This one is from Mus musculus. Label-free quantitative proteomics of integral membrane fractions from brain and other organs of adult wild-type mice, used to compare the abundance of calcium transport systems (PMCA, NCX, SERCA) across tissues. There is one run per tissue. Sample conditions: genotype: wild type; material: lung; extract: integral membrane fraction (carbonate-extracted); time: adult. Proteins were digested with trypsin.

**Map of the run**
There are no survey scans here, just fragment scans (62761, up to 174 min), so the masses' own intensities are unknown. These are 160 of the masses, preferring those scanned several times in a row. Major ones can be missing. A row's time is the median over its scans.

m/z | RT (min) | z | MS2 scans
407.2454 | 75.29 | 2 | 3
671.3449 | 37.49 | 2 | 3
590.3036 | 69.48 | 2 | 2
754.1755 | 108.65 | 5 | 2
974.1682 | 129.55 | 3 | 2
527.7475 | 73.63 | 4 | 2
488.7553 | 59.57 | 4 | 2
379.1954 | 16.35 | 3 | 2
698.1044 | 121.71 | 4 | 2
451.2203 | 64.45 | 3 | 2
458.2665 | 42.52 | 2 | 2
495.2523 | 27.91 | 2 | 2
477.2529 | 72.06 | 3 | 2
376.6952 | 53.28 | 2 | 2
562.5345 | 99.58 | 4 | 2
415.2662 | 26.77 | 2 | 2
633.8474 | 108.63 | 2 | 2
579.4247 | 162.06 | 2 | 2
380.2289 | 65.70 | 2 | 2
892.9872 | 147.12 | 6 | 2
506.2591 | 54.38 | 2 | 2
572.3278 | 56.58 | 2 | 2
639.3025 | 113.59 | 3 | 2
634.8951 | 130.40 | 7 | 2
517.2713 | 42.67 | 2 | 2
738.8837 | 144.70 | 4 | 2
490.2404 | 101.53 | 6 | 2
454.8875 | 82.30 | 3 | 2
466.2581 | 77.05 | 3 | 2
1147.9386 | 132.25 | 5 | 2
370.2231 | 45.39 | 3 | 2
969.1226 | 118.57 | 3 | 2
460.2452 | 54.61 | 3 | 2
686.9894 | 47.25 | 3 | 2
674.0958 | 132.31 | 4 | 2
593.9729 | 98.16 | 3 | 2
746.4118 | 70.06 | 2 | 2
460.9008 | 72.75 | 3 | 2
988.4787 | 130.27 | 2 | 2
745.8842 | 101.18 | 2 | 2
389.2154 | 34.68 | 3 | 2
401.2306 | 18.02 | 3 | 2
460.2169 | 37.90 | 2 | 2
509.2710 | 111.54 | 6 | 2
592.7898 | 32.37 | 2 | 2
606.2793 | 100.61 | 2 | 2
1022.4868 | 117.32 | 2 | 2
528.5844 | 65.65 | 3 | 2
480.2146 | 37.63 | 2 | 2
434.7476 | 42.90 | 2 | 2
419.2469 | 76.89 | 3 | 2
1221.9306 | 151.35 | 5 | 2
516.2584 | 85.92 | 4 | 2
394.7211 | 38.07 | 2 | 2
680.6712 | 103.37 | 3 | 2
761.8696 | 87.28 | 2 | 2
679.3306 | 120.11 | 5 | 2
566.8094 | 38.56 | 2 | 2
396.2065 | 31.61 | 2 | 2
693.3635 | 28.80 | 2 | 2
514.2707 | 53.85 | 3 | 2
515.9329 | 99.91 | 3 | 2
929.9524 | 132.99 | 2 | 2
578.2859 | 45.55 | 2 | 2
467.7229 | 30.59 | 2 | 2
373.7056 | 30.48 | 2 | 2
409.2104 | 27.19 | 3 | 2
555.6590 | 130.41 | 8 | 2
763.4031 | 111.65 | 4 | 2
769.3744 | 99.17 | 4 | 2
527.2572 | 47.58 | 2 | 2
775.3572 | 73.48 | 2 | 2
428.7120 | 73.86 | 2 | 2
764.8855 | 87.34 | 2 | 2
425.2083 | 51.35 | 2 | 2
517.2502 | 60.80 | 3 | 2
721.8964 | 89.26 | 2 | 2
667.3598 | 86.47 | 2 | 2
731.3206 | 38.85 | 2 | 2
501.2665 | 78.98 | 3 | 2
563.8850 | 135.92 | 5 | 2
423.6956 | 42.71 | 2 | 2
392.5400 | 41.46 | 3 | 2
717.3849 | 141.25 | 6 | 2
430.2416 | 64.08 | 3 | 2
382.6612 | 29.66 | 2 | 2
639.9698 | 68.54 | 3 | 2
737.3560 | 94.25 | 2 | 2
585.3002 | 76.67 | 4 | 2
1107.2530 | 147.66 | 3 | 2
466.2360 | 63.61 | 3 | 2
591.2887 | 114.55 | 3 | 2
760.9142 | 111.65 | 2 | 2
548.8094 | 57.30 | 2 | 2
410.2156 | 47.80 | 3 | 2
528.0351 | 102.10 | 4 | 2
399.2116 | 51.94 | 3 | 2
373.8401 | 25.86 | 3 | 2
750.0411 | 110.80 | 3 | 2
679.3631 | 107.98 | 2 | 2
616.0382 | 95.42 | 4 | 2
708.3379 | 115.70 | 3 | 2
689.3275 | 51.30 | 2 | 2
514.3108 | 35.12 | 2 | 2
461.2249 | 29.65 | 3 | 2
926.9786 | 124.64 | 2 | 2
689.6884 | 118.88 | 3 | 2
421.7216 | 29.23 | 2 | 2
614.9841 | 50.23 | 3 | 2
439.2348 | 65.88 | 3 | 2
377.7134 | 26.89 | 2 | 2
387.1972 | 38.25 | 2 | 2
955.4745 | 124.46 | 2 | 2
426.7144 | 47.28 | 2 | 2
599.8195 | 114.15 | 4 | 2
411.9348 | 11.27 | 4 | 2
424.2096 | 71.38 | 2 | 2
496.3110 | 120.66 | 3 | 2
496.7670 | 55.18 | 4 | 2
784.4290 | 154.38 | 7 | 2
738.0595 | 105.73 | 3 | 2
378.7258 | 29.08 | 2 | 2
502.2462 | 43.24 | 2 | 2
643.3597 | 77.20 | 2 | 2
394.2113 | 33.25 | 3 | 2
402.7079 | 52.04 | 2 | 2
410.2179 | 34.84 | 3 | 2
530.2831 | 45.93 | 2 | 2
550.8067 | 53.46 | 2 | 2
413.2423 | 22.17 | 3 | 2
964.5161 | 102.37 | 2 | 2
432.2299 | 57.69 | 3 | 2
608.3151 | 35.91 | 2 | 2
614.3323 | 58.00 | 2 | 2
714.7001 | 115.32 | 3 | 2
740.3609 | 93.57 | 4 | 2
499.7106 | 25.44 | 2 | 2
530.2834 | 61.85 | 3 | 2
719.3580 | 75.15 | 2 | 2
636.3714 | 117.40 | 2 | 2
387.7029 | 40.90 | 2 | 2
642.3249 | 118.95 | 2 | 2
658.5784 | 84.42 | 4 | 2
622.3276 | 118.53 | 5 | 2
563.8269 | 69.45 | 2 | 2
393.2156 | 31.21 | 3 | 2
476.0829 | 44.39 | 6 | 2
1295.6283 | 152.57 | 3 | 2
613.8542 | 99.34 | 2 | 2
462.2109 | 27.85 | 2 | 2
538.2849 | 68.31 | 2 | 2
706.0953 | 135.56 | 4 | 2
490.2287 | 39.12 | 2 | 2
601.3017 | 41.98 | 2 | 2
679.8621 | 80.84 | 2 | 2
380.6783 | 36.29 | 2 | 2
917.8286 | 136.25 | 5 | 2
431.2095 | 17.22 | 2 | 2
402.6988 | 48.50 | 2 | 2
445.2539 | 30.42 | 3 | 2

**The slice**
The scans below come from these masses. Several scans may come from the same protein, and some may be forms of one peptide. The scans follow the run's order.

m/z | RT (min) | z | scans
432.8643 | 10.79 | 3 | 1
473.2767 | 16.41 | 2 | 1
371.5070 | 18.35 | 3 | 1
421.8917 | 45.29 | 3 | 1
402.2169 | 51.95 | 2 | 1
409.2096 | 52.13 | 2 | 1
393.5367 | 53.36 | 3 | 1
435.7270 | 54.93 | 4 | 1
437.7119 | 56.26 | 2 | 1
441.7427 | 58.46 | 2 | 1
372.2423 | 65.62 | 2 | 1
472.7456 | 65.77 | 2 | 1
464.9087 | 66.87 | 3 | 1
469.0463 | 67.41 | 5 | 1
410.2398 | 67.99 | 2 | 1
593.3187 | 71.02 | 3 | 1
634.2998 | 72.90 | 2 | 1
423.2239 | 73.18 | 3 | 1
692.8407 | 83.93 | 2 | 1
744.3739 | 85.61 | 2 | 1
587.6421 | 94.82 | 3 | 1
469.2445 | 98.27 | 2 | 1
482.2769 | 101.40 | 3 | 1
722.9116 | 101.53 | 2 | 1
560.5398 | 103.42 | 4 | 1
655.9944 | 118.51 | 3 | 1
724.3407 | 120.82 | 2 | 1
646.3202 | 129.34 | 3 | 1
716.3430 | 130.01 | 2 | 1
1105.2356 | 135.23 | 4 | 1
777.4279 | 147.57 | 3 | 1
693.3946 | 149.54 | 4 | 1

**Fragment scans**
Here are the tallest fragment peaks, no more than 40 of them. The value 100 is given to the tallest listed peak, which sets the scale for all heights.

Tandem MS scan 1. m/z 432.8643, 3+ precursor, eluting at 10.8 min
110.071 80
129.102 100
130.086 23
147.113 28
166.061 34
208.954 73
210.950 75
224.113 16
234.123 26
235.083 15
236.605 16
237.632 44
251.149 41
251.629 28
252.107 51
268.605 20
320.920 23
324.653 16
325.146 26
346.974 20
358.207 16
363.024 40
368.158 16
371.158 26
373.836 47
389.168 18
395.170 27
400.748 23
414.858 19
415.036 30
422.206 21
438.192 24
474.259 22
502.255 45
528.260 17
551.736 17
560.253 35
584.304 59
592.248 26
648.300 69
Ions assigned:
y1: 147.113
y3: 422.206
y5: 648.300
y5²⁺: 324.653
y9²⁺: 592.248
y9³⁺: 395.170
b2: 251.149
b4: 502.255
b4²⁺: 251.629
b5²⁺: 325.146
b7²⁺: 438.192
y1-H2O: 129.102
y1-NH3: 130.086
y3-CH4SO: 358.207
y5-CH4SO: 584.304
y6-H2O²⁺: 389.168
y9-CH4SO²⁺: 560.253
a4: 474.259
immonium H: 110.071
What it could be:
* IHNHM(+15.99)PEM(+15.99)QK (99%)

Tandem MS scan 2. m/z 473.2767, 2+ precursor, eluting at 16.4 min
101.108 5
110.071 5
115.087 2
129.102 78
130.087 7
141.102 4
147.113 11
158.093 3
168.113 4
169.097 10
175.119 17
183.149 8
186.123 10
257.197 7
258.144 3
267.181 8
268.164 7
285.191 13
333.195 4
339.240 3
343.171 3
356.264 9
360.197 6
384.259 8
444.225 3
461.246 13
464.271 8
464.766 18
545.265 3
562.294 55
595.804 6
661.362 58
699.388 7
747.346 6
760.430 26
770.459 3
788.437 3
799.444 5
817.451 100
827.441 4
Ions assigned:
y1: 175.119
y3: 360.197
y4: 461.246
y5: 562.294
y6: 661.362
y7: 760.430
y8: 817.451
b2: 186.123
b3: 285.191
b4: 384.259
y1-NH3: 158.093
y3-NH3: 343.171
y5-NH3: 545.265
y8-H2O: 799.444
b2-H2O: 168.113
b2-NH3: 169.097
b3-H2O: 267.181
b3-NH3: 268.164
a1: 101.108
a3: 257.197
a4: 356.264
precursor-H2O²⁺: 464.271
precursor-NH3²⁺: 464.766
What it could be:
* KGVVTTGQR (99%)

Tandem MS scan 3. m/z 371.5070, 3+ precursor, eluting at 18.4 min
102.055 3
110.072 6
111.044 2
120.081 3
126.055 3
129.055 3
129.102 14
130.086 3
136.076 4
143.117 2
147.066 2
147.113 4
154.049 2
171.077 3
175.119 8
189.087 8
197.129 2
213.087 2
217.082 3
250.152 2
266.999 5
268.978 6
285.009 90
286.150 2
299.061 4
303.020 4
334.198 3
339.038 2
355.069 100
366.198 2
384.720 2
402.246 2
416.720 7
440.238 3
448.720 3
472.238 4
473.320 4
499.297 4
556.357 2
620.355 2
Ions assigned:
y1: 147.113
y4: 473.320
y5: 620.355
y7²⁺: 448.720
b2: 217.082
y1-H2O: 129.102
y1-NH3: 130.086
y5-CH4SO: 556.357
y6-H2O²⁺: 366.198
y7-CH4SO²⁺: 416.720
a2: 189.087
immonium E: 102.055
What it could be:
* SEM(+15.99)EM(+15.99)GLRK (90%)

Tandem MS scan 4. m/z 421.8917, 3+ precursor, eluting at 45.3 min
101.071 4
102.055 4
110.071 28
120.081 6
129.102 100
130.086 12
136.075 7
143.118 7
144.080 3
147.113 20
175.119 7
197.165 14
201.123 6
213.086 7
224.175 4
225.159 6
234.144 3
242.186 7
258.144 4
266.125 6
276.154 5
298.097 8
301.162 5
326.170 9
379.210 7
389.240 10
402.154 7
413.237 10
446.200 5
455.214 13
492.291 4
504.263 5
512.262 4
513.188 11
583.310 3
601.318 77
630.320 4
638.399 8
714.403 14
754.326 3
Ions assigned:
y1: 147.113
y6: 638.399
b2: 298.097
b4: 513.188
b7: 754.326
b8²⁺: 446.200
y1-H2O: 129.102
y1-NH3: 130.086
int. GAH: 266.125
int. LGAH: 379.210
immonium Q: 101.071
immonium H: 110.071
What it could be:
* HC(+57.02)SQLGAHLLK (99%)
Probable co-eluting peptide: KLPDLEK, 2+, precursor 421.75. Ions: b2 242.186, y2 276.154, y3 389.240, y4 504.263, y5 601.318, y6 714.403

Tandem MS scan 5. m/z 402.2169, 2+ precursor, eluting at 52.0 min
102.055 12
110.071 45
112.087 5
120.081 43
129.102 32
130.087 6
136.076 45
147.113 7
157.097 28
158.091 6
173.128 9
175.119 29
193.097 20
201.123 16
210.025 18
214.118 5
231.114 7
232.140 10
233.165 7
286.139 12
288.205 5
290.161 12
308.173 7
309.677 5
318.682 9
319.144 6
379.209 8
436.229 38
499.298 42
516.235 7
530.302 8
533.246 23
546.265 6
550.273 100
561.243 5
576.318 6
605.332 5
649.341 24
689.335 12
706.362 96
Ions assigned:
y1: 175.119
y2: 288.205
b5: 516.235
y1-NH3: 158.091
a2: 201.123
immonium E: 102.055
immonium R-NH3: 112.087
What it could be:
* VEESALR (45%)

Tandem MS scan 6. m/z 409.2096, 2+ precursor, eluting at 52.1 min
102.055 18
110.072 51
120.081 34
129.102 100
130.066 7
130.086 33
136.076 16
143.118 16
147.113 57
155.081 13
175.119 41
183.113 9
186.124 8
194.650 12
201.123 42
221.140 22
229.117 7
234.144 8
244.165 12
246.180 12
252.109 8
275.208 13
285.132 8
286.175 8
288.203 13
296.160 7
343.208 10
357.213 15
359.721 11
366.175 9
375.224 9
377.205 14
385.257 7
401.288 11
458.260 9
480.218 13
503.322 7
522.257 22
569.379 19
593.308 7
Ions assigned:
y1: 147.113
y2: 246.180
y3: 375.224
y4: 522.257
b3: 296.160
y1-H2O: 129.102
y1-NH3: 130.086
y3-H2O: 357.213
y4-CH4SO: 458.260
a2: 155.081
immonium E: 102.055
What it could be:
* (-17.03)-QALM(+15.99)EVK (99%)

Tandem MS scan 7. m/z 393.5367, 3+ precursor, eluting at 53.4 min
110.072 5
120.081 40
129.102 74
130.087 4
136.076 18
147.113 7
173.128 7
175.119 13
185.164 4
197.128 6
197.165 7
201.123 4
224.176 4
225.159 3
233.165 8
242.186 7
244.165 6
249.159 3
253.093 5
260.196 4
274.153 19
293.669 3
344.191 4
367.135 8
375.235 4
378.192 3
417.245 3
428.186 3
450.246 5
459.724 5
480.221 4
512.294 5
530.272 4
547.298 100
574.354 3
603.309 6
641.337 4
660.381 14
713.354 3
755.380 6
Ions assigned:
y1: 175.119
y3: 375.235
y4: 512.294
y5: 641.337
y6: 755.380
y6²⁺: 378.192
y7²⁺: 459.724
a2: 233.165
immonium H: 110.072
immonium F: 120.081
immonium Y: 136.076
What it could be:
* FLYNEHTVR (99%)

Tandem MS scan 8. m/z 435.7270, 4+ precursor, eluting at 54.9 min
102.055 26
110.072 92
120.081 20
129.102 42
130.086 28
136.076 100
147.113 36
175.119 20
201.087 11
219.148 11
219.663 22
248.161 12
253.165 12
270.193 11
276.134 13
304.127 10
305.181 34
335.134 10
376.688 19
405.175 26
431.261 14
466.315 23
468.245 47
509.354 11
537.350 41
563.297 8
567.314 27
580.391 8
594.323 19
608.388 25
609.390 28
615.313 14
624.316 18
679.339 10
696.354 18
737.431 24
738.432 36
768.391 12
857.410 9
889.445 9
Ions assigned: none made
What it could be: no peptide assigned
Some peaks fit a peptide that may have been co-isolated: LRPVAAEVYGTK, 3+, precursor 435.25. Ions: y1 147.113, y2 248.161, b2 270.193, y3 305.181, b4 466.315, y4 468.245, b5 537.350, y5 567.314, b6 608.388, y6 696.354, b7 737.431

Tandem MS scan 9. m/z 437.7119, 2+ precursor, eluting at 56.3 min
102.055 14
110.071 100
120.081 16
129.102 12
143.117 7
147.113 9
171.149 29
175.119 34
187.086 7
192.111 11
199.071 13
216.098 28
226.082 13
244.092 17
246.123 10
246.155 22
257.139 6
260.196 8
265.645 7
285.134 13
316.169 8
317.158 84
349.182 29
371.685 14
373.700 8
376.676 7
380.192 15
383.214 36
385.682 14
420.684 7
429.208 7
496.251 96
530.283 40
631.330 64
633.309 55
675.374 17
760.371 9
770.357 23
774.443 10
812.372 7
Ions assigned:
y1: 175.119
y2: 246.155
y3: 383.214
y4: 530.283
y4²⁺: 265.645
y5: 631.330
y5²⁺: 316.169
y6: 760.371
b2: 244.092
y6-H2O²⁺: 371.685
b2-H2O: 226.082
a2: 216.098
int. FH-CO: 257.139
int. FH: 285.134
immonium E: 102.055
immonium H: 110.071
immonium F: 120.081
What it could be:
* NETFHAR (99%)

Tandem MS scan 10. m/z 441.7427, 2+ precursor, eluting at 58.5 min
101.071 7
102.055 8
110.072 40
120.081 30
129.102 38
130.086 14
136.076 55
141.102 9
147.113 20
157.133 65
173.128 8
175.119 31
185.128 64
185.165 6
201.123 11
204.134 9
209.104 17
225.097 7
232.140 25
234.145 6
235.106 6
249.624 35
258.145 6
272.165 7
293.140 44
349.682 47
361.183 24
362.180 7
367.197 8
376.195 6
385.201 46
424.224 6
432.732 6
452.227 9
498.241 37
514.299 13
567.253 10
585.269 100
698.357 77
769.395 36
Ions assigned:
y1: 175.119
y2: 232.140
y3: 361.183
y4: 498.241
y4²⁺: 249.624
y5: 585.269
y5²⁺: 293.140
y6: 698.357
y6²⁺: 349.682
y7: 769.395
y7²⁺: 385.201
b2: 185.128
y7-H2O²⁺: 376.195
a2: 157.133
int. LS-CO: 173.128
int. LS: 201.123
int. SH: 225.097
immonium E: 102.055
immonium H: 110.072
What it could be:
* LALSHEGR (99%)

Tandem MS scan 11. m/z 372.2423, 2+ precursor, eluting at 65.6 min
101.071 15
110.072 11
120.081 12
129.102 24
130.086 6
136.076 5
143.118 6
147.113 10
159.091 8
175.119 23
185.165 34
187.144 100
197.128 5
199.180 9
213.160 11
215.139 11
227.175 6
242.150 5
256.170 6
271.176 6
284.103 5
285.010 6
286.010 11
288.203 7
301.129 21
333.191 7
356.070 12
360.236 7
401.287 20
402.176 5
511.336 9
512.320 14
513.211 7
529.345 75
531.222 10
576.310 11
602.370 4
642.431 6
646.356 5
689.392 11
Ions assigned:
y1: 175.119
y2: 288.203
y5: 529.345
y6: 642.431
b2: 215.139
y2-NH3: 271.176
y5-NH3: 512.320
b2-H2O: 197.128
a2: 187.144
int. LL-CO: 199.180
int. LL: 227.175
int. LAG: 242.150
What it could be:
* TLLAGIR (85%)

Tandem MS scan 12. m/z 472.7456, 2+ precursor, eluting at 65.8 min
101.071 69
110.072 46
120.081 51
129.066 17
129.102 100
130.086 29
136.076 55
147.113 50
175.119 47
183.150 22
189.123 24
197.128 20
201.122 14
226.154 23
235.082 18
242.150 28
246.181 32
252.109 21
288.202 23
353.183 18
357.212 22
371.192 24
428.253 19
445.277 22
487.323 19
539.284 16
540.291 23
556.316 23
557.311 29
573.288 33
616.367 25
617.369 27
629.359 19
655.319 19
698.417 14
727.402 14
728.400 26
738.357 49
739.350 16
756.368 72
Ions assigned:
y2: 189.123
b2: 226.154
b4: 540.291
b5: 655.319
b6: 756.368
b6-H2O: 738.357
immonium Q: 101.071
What it could be:
* KPWQDTLG (98%)

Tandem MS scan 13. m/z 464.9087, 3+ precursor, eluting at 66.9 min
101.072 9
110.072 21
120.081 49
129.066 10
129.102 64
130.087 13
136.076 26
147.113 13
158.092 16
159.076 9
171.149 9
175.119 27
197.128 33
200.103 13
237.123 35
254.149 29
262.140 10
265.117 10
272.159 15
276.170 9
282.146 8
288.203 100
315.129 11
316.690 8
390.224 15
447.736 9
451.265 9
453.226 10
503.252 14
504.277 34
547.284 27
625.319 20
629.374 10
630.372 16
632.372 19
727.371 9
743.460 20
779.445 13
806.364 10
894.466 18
Ions assigned:
y1: 147.113
y8: 894.466
y8²⁺: 447.736
b2: 200.103
y1-H2O: 129.102
y1-NH3: 130.087
a1: 101.072
immonium F: 120.081
What it could be:
* QAAEVAAEKSFNK (65%)

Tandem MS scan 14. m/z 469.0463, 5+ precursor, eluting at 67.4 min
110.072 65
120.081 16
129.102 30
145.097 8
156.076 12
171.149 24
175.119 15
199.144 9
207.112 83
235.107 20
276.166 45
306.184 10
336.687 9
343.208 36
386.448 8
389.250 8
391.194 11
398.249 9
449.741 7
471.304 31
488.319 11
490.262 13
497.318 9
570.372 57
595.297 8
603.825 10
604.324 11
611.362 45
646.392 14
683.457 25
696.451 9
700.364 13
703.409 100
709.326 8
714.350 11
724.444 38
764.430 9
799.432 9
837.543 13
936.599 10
Ions assigned:
y1: 175.119
y2: 276.166
y3: 391.194
y4: 490.262
y6: 714.350
y8²⁺: 449.741
b6: 700.364
b7: 799.432
b11-H2O²⁺: 595.297
immonium H: 110.072
What it could be:
* LDRDSLVHSSPHVALSHVDTR (90%)
Probable co-eluting peptide: RLQVNILVKPAR, 3+, precursor 469.64. Ions: y3 343.208, b3 398.249, y4 471.304, b4 497.318, y5 570.372, b5 611.362, y6 683.457, b6 724.444, b8 936.599

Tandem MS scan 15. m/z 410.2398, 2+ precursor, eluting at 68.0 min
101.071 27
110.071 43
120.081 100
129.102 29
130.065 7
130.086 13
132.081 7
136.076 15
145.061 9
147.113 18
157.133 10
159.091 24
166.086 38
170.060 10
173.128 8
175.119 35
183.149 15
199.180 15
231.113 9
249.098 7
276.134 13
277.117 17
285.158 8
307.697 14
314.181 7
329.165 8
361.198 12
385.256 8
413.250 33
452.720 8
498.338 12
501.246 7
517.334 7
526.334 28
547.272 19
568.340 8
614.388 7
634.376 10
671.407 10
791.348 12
Ions assigned:
y1: 166.086
b3: 314.181
b4: 413.250
b5: 526.334
y2-H2O: 276.134
y2-NH3: 277.117
a4: 385.256
a5: 498.338
int. GQV: 285.158
immonium Q: 101.071
immonium F: 120.081
What it could be:
* KGQVIQF (99%)

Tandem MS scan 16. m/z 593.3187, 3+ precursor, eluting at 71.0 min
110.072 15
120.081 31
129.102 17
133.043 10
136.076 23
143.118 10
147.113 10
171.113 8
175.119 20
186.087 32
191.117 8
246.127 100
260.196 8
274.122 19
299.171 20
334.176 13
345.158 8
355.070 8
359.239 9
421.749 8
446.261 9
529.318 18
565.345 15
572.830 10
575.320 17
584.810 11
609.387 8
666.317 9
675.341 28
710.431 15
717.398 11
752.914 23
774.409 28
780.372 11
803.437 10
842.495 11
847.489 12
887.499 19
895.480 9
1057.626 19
Ions assigned:
y1: 175.119
y3: 359.239
y5: 609.387
y6: 710.431
y7: 847.489
y9: 1057.626
y9²⁺: 529.318
y10²⁺: 572.830
y13²⁺: 717.398
y14²⁺: 752.914
b2: 274.122
b3: 345.158
a1: 133.043
a2: 246.127
immonium H: 110.072
What it could be:
* C(+57.02)IASTTSPLHTHLALR (99%)
Probable co-eluting peptide: ANILVSGNEIR, 2+, precursor 593.33. Ions: b2 186.087, b3 299.171, y6 675.341, y7 774.409, y8 887.499

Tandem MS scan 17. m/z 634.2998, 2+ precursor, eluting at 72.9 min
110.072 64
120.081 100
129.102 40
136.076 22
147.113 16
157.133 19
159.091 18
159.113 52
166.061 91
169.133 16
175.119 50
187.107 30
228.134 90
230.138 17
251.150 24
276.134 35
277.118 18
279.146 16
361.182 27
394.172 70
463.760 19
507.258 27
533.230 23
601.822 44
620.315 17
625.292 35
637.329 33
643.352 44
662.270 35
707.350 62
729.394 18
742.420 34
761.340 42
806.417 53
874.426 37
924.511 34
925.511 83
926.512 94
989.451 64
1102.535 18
Ions assigned:
y1: 175.119
y3: 361.182
y5: 533.230
y6: 662.270
y7: 761.340
y8: 874.426
y9: 989.451
y10: 1102.535
b1: 166.061
b2: 279.146
b3: 394.172
b4: 507.258
a2: 251.150
precursor-H2O²⁺: 625.292
immonium H: 110.072
What it could be:
* (+27.99)-HIDLVEGDEGR (90%)

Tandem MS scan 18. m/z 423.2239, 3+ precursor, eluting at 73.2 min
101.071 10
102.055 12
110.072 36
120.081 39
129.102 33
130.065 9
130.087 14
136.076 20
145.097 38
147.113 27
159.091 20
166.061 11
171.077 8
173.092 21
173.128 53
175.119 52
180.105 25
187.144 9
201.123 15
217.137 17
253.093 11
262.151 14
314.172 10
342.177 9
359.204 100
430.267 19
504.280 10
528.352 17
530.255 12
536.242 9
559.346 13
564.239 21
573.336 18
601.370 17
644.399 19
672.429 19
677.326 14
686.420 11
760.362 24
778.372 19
Ions assigned:
y1: 175.119
y2: 262.151
y3: 359.204
y3²⁺: 180.105
y5: 573.336
y6: 686.420
y3-NH3: 342.177
b5-H2O: 564.239
b6-H2O: 677.326
b7-H2O: 778.372
a1: 102.055
immonium H: 110.072
What it could be:
* ESIDHLTIPSR (70%)

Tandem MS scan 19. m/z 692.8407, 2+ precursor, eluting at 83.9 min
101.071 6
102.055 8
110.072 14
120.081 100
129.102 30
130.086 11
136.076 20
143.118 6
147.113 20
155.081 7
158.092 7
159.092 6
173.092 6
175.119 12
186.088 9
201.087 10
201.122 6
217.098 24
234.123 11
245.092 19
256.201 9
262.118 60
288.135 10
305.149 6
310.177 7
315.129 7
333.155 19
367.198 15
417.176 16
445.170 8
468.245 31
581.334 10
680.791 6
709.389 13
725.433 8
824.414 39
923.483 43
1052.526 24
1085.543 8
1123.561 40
Ions assigned:
y1: 147.113
y2: 310.177
y3: 367.198
y4: 468.245
y5: 581.334
y6: 709.389
y7: 824.414
y8: 923.483
y9: 1052.526
y10: 1123.561
b2: 262.118
b3: 333.155
y1-H2O: 129.102
y1-NH3: 130.086
b2-NH3: 245.092
b4-NH3: 445.170
a2: 234.123
int. NA-CO: 158.092
int. AE-CO: 173.092
int. NA: 186.088
int. AE: 201.087
int. NAE: 315.129
immonium Q: 101.071
immonium E: 102.055
immonium F: 120.081
immonium Y: 136.076
What it could be:
* FNAEVDQITGYK (99%)

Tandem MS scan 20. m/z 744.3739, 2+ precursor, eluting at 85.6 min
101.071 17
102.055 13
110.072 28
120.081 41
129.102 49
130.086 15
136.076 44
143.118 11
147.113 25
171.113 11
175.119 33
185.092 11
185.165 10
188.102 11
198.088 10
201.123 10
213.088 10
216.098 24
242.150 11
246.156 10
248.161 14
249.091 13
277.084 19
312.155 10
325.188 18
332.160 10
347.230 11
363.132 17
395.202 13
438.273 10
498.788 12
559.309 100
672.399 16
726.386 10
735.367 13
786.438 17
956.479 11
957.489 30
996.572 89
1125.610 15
Ions assigned:
y1: 147.113
y2: 248.161
y3: 347.230
y5: 559.309
y6: 672.399
y7: 786.438
y9: 996.572
y9²⁺: 498.788
y10: 1125.610
b2: 216.098
b3: 363.132
y1-H2O: 129.102
y1-NH3: 130.086
b2-H2O: 198.088
a2: 188.102
precursor-H2O²⁺: 735.367
int. PD-CO: 185.092
int. VT: 201.123
int. PD: 213.088
int. TM(+15.99): 249.091
int. M(+15.99)E: 277.084
int. PDV: 312.155
int. PLN: 325.188
int. PLNI: 438.273
immonium E: 102.055
What it could be:
* NTM(+15.99)EPLNIPDVTK (99%)

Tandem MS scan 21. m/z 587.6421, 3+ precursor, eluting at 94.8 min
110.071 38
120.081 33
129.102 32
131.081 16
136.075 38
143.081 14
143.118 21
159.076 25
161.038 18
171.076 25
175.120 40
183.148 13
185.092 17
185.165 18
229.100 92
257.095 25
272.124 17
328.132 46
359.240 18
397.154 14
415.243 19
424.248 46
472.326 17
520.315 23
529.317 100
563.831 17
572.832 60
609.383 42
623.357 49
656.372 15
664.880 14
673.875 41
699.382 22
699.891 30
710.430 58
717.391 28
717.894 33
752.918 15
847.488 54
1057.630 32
Against scan 16, the neutral mass is about 17.03 Da lighter. The peaks in common include that scan's y5, y6, y7, y9, y9²⁺, y10²⁺, y13²⁺ and y14²⁺. Shifted by that mass: that scan's b2 to 257.095, b3 to 328.132.
Ions assigned:
y1: 175.120
y3: 359.240
y4: 472.326
y5: 609.383
y6: 710.430
y7: 847.488
y7²⁺: 424.248
y9: 1057.630
y9²⁺: 529.317
y10²⁺: 572.832
y11²⁺: 623.357
y12²⁺: 673.875
y13²⁺: 717.391
y14²⁺: 752.918
b2: 257.095
b3: 328.132
y7-H2O²⁺: 415.243
y9-H2O²⁺: 520.315
y10-H2O²⁺: 563.831
y12-H2O²⁺: 664.880
b4-H2O: 397.154
a2: 229.100
int. AS-CO: 131.081
int. AS: 159.076
int. SP: 185.092
immonium H: 110.071
y13²⁺ isotope: 717.894
What it could be:
* C(+39.99)IASTTSPLHTHLALR (75%)

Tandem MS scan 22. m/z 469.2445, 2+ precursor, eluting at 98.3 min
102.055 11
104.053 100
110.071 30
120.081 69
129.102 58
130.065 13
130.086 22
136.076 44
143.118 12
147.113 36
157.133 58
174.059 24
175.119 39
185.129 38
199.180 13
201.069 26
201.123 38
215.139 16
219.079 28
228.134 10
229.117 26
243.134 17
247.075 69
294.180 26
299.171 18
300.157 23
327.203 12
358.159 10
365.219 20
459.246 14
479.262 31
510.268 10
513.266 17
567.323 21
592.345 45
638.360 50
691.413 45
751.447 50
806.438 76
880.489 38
Ions assigned:
y1: 147.113
y2: 294.180
y3: 365.219
y4: 479.262
y5: 592.345
y6: 691.413
y7: 806.438
b2: 247.075
y1-H2O: 129.102
y1-NH3: 130.086
a2: 219.079
int. LN: 228.134
int. LNA: 299.171
int. VLN: 327.203
immonium M: 104.053
immonium F: 120.081
What it could be:
* MDVLNAFK (99%)
Probable co-eluting peptide: LALDIEIATYRK, 3+, precursor 469.27. Ions: b2 185.129, y4 567.323, y5 638.360, y6 751.447, y7 880.489

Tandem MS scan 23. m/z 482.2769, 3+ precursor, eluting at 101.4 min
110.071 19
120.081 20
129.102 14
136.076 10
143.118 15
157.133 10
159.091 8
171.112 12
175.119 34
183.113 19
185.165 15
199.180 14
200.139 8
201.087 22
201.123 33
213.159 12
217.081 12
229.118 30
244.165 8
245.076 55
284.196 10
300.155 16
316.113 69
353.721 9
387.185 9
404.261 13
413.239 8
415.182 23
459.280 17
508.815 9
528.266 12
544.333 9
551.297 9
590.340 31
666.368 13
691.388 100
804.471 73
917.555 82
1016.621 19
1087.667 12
Ions assigned:
y1: 175.119
y3: 404.261
y4: 590.340
y5: 691.388
y6: 804.471
y7: 917.555
y7²⁺: 459.280
y8: 1016.621
y8²⁺: 508.815
y9: 1087.667
y9²⁺: 544.333
y11²⁺: 666.368
b2: 229.118
b5: 528.266
a2: 201.123
int. AV-CO: 143.118
int. AV: 171.112
int. VL-CO: 185.165
int. EA: 201.087
int. VL: 213.159
int. DE-CO: 217.081
int. DE: 245.076
int. AVL: 284.196
int. EAV: 300.155
int. DEA: 316.113
int. EAVL: 413.239
int. DEAV: 415.182
immonium W: 159.091
What it could be:
* IDEAVLITWTKR (99%)

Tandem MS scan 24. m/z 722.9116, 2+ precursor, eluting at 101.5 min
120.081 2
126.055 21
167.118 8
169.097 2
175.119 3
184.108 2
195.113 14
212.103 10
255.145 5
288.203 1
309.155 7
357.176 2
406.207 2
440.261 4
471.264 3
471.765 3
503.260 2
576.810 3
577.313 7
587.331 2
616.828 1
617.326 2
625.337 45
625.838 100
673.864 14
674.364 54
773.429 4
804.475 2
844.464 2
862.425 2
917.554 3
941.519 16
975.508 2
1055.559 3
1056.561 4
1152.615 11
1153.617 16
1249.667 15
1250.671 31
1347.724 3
The same neutral mass as scan 23, at another charge and at about the same time. Recurring here: that scan's y1, y6 and y7.
Ions assigned:
y1: 175.119
y6: 804.475
y7: 917.554
y5-NH3: 674.364
What it could be:
* IDEAVLITWTKR (90%)

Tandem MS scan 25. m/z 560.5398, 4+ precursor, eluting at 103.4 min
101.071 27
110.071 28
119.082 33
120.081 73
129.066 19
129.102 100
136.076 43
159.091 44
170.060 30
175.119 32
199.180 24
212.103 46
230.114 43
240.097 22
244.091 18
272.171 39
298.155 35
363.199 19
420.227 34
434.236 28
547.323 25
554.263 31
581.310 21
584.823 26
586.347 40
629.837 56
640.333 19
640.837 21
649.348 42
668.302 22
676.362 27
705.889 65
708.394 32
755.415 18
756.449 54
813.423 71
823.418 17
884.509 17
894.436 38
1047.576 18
Ions assigned:
y1: 175.119
y3: 363.199
y4: 434.236
y5: 547.323
y6: 676.362
y7: 813.423
y10²⁺: 584.823
y11²⁺: 649.348
y12²⁺: 705.889
b2: 230.114
y11-NH3²⁺: 640.837
b2-H2O: 212.103
immonium Q: 101.071
immonium H: 110.071
What it could be:
* TQEQQDVLENLKHELATSR (99%)

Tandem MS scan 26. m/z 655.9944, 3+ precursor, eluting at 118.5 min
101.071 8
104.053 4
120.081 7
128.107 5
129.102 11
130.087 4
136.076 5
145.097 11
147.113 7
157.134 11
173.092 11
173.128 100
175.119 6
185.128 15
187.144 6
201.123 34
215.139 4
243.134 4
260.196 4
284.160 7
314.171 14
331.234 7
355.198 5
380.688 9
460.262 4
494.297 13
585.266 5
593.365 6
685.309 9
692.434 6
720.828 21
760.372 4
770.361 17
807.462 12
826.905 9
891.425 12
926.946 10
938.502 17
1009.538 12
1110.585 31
Ions assigned:
y1: 175.119
y3: 460.262
y6: 760.372
y6²⁺: 380.688
y9²⁺: 585.266
y11²⁺: 685.309
y12²⁺: 720.828
y13²⁺: 770.361
y14²⁺: 826.905
y15²⁺: 891.425
y16²⁺: 926.946
b2: 185.128
b3: 314.171
a2: 157.134
immonium Q: 101.071
immonium F: 120.081
What it could be:
* IAELVAAEFFDQGDRER (99%)
Probable co-eluting peptide: TVTAMDVVYALK, 2+, precursor 655.85. Ions: y1 147.113, b2 201.123, y2 260.196, y3 331.234, y4 494.297, y5 593.365, y6 692.434, y7 807.462, y8 938.502, y9 1009.538, y10 1110.585

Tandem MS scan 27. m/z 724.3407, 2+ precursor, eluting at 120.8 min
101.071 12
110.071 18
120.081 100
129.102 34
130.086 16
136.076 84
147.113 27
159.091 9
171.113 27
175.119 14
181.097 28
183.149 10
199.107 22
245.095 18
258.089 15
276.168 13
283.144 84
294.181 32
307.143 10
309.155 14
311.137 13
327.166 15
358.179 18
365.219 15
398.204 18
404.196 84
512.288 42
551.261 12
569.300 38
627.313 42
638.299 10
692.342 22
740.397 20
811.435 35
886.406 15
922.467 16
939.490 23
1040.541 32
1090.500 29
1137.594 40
Ions assigned:
y1: 147.113
y2: 307.143
y3: 404.196
y4: 551.261
y5: 638.299
y7: 886.406
y9: 1090.500
b2: 245.095
b3: 358.179
y1-H2O: 129.102
y1-NH3: 130.086
b2-CH4SO: 181.097
b3-CH4SO: 294.181
precursor-CH4SO²⁺: 692.342
immonium F: 120.081
What it could be:
* M(+15.99)PLGFTFSFPC(+57.02)K (99%)

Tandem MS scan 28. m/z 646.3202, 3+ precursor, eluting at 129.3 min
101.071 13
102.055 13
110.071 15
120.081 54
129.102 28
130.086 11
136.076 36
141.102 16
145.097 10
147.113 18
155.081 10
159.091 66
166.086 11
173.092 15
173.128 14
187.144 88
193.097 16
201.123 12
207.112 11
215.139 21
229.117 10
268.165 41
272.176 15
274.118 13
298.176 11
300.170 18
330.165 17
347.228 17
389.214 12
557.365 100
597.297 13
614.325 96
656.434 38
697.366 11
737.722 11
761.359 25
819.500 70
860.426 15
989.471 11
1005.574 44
Ions assigned:
y1: 147.113
y3: 389.214
y5: 614.325
y6: 761.359
y7: 860.426
y8: 989.471
b2: 215.139
b3: 330.165
y1-H2O: 129.102
y1-NH3: 130.086
y6-CH4SO: 697.366
b5-H2O: 597.297
a2: 187.144
int. ID-CO: 201.123
int. ID: 229.117
immonium Q: 101.071
immonium E: 102.055
immonium F: 120.081
immonium W: 159.091
What it could be:
* TIDWVSFVEVM(+15.99)PQNQK (99%)
Probable co-eluting peptide: ATLWYVPLSLK, 2+, precursor 645.88. Ions: b2 173.092, y3 347.228, y5 557.365, y6 656.434, y7 819.500, y8 1005.574

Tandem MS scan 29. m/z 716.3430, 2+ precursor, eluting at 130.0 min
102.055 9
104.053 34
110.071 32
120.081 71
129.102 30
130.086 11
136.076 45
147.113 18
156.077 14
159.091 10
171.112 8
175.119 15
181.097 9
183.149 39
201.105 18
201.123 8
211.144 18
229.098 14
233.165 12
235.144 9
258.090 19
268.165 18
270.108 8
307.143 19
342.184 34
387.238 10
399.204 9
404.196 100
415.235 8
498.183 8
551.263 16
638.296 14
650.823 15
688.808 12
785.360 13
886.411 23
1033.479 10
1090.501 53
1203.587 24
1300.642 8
Against scan 27, the neutral mass is about 16.00 Da lighter. Shared peaks include scan 27's y1, y2, y3, y4, y5, y7 and y9. Shifted by that mass: that scan's b2 to 229.098, b3 to 342.184.
Ions assigned:
y1: 147.113
y2: 307.143
y3: 404.196
y4: 551.263
y5: 638.296
y6: 785.360
y7: 886.411
y8: 1033.479
y9: 1090.501
y10: 1203.587
y11: 1300.642
y11²⁺: 650.823
b2: 229.098
b3: 342.184
b4: 399.204
y1-H2O: 129.102
y1-NH3: 130.086
a2: 201.105
int. LG: 171.112
int. PL-CO: 183.149
int. PL: 211.144
int. PC(+57.02): 258.090
int. PLG: 268.165
int. PLGF: 415.235
immonium M: 104.053
immonium F: 120.081
What it could be:
* MPLGFTFSFPC(+57.02)K (99%)

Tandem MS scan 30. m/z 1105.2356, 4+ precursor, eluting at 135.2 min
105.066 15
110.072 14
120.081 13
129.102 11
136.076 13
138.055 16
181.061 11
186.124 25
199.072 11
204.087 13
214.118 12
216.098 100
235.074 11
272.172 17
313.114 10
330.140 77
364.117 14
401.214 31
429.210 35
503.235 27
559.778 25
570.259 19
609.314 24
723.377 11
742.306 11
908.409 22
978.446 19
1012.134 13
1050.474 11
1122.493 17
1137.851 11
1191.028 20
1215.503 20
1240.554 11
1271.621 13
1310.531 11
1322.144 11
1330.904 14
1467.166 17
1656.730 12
Ions assigned:
y4: 570.259
y6: 742.306
y10: 1215.503
b2: 216.098
b3: 330.140
b4: 429.210
y1-H2O: 129.102
b2-NH3: 199.072
b3-NH3: 313.114
a4: 401.214
int. NV-CO: 186.124
int. NV: 214.118
int. SM(+15.99): 235.074
int. SM(+15.99)E: 364.117
immonium H: 110.072
immonium F: 120.081
immonium Y: 136.076
What it could be:
* SQNVSM(+15.99)ESEVYDTPENIVHGSGSQLFDHVAEC(+57.02)LGDFM(+15.99)EK (60%)

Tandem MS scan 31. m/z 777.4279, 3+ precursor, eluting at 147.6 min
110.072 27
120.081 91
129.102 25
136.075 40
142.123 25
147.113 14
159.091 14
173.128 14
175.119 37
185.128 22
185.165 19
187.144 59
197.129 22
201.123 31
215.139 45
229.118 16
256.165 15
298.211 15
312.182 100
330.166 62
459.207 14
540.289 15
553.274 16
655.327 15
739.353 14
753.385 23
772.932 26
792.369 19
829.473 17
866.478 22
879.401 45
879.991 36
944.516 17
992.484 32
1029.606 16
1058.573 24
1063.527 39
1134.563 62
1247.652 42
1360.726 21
Ions assigned:
y1: 175.119
y2: 312.182
y4: 540.289
y6: 792.369
y7: 879.401
y8: 992.484
y9: 1063.527
y10: 1134.563
y11: 1247.652
y12: 1360.726
y14²⁺: 772.932
y15²⁺: 829.473
y16²⁺: 879.991
y17²⁺: 944.516
y19²⁺: 1058.573
b2: 215.139
b3: 330.166
b2-H2O: 197.129
a2: 187.144
int. LS-CO: 173.128
int. LA: 185.128
int. LS: 201.123
int. DL: 229.118
int. IAA: 256.165
int. LAL: 298.211
int. TDLE: 459.207
immonium H: 110.072
What it could be:
* LTDLETLALLIAALSHDLDHR (99%)

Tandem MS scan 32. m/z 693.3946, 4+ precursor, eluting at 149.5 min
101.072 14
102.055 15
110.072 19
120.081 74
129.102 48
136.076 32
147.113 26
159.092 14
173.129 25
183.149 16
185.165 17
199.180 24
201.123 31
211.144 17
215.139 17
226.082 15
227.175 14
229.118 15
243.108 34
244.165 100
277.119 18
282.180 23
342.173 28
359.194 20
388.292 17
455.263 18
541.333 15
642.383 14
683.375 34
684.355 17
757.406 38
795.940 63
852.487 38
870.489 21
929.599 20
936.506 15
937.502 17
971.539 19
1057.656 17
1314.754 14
Ions assigned:
y1: 147.113
y3: 388.292
y8: 929.599
y9: 1057.656
y11: 1314.754
y13²⁺: 795.940
y14²⁺: 852.487
b2: 243.108
b3: 342.173
b4: 455.263
b6: 683.375
y1-H2O: 129.102
b2-NH3: 226.082
b9-H2O: 936.506
b9-NH3: 937.502
int. LL-CO: 199.180
int. LL: 227.175
int. LD: 229.118
int. FE: 277.119
immonium Q: 101.072
immonium E: 102.055
immonium F: 120.081
What it could be:
* NQVLLDLASLIFEEQQSLEVILKK (90%)
Probable co-eluting peptide: LSVLQPLILETLDALVDPK, 3+, precursor 693.08. Ions: b2 201.123, y2 244.165, y3 359.194, b5 541.333, y6 642.383, y7 757.406, y8 870.489, y9 971.539

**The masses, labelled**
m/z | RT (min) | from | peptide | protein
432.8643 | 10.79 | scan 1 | IHNHM(+15.99)PEM(+15.99)QK | Oxa1l
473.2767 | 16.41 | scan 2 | KGVVTTGQR | Ptgfrn
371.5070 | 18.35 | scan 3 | SEM(+15.99)EM(+15.99)GLRK | Hk1
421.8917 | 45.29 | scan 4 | HC(+57.02)SQLGAHLLK | Clec7a
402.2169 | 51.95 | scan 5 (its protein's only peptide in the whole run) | VEESALR (only a guess) | Ppef2, if the peptide is right (rests on one peptide)
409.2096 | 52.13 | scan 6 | (-17.03)-QALM(+15.99)EVK | Hk1
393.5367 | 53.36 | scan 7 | FLYNEHTVR | Iars1
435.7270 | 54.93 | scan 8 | unlabelled | -
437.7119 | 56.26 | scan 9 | NETFHAR | Atp5pd
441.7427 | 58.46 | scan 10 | LALSHEGR | Ptgfrn
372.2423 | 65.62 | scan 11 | TLLAGIR | Hip1
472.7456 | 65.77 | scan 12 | KPWQDTLG | Oxa1l
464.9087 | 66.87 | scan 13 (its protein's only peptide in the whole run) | QAAEVAAEKSFNK (uncertain) | Rbm22, if the peptide is right (rests on one peptide)
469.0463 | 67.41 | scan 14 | LDRDSLVHSSPHVALSHVDTR | Ptgfrn
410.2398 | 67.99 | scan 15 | KGQVIQF | Rpl36a
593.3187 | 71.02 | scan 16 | C(+57.02)IASTTSPLHTHLALR | Ptgfrn
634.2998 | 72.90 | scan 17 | (+27.99)-HIDLVEGDEGR | Hk1
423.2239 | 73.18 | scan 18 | ESIDHLTIPSR (uncertain) | Iars1, if the peptide is right
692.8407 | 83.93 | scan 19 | FNAEVDQITGYK | Pde5a
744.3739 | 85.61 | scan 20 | NTM(+15.99)EPLNIPDVTK | Pde5a
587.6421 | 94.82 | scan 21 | C(+39.99)IASTTSPLHTHLALR (uncertain) | Ptgfrn, if the peptide is right
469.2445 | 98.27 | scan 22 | MDVLNAFK | Ptgfrn
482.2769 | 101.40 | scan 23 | IDEAVLITWTKR | Hk1
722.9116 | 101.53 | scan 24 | IDEAVLITWTKR | Hk1
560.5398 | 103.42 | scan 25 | TQEQQDVLENLKHELATSR | Hip1
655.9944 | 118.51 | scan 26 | IAELVAAEFFDQGDRER | Pde5a
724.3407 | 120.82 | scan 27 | M(+15.99)PLGFTFSFPC(+57.02)K | Hk1
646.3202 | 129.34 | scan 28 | TIDWVSFVEVM(+15.99)PQNQK | Atp5pd
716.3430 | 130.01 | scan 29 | MPLGFTFSFPC(+57.02)K | Hk1
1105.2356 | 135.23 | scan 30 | SQNVSM(+15.99)ESEVYDTPENIVHGSGSQLFDHVAEC(+57.02)LGDFM(+15.99)EK (uncertain) | Hk1, if the peptide is right
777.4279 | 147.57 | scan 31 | LTDLETLALLIAALSHDLDHR | Pde5a
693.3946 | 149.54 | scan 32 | NQVLLDLASLIFEEQQSLEVILKK | Pde5a

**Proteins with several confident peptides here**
- Scans 1 and 12: 2 peptides of Mitochondrial inner membrane protein OXA1L (Oxa1l, Q8BGA9). These scans cover residues 164-173 and 426-433 of its 433 residues.
- Scans 2, 10, 14, 16 and 22: 5 peptides of Prostaglandin F2 receptor negative regulator (Ptgfrn, Q9WV91). These scans cover residues 169-184, 197-204, 334-354, 752-760 and 823-830 of its 879 residues. Scan 21 may belong here too.
- Scans 3, 6, 17, 23, 24, 27 and 29: 5 peptides of Hexokinase-1 (Hk1, P17710). These scans cover residues 219-230, 300-310, 538-544, 549-557 and 652-663 of its 974 residues. Scan 30 may belong here too.
- Scans 9 and 28: 2 peptides of ATP synthase peripheral stalk subunit d, mitochondrial (Atp5pd, Q9DCX2). These scans cover residues 10-25 and 35-41 of its 161 residues.
- Scans 11 and 25: 2 peptides of Huntingtin-interacting protein 1 (Hip1, Q8VD75). These scans cover residues 520-538 and 614-620 of its 1029 residues.
- Scans 19, 20, 26, 31 and 32: 5 peptides of cGMP-specific 3',5'-cyclic phosphodiesterase (Pde5a, Q8CG03). These scans cover residues 241-252, 320-343, 407-419, 628-648 and 768-784 of its 865 residues.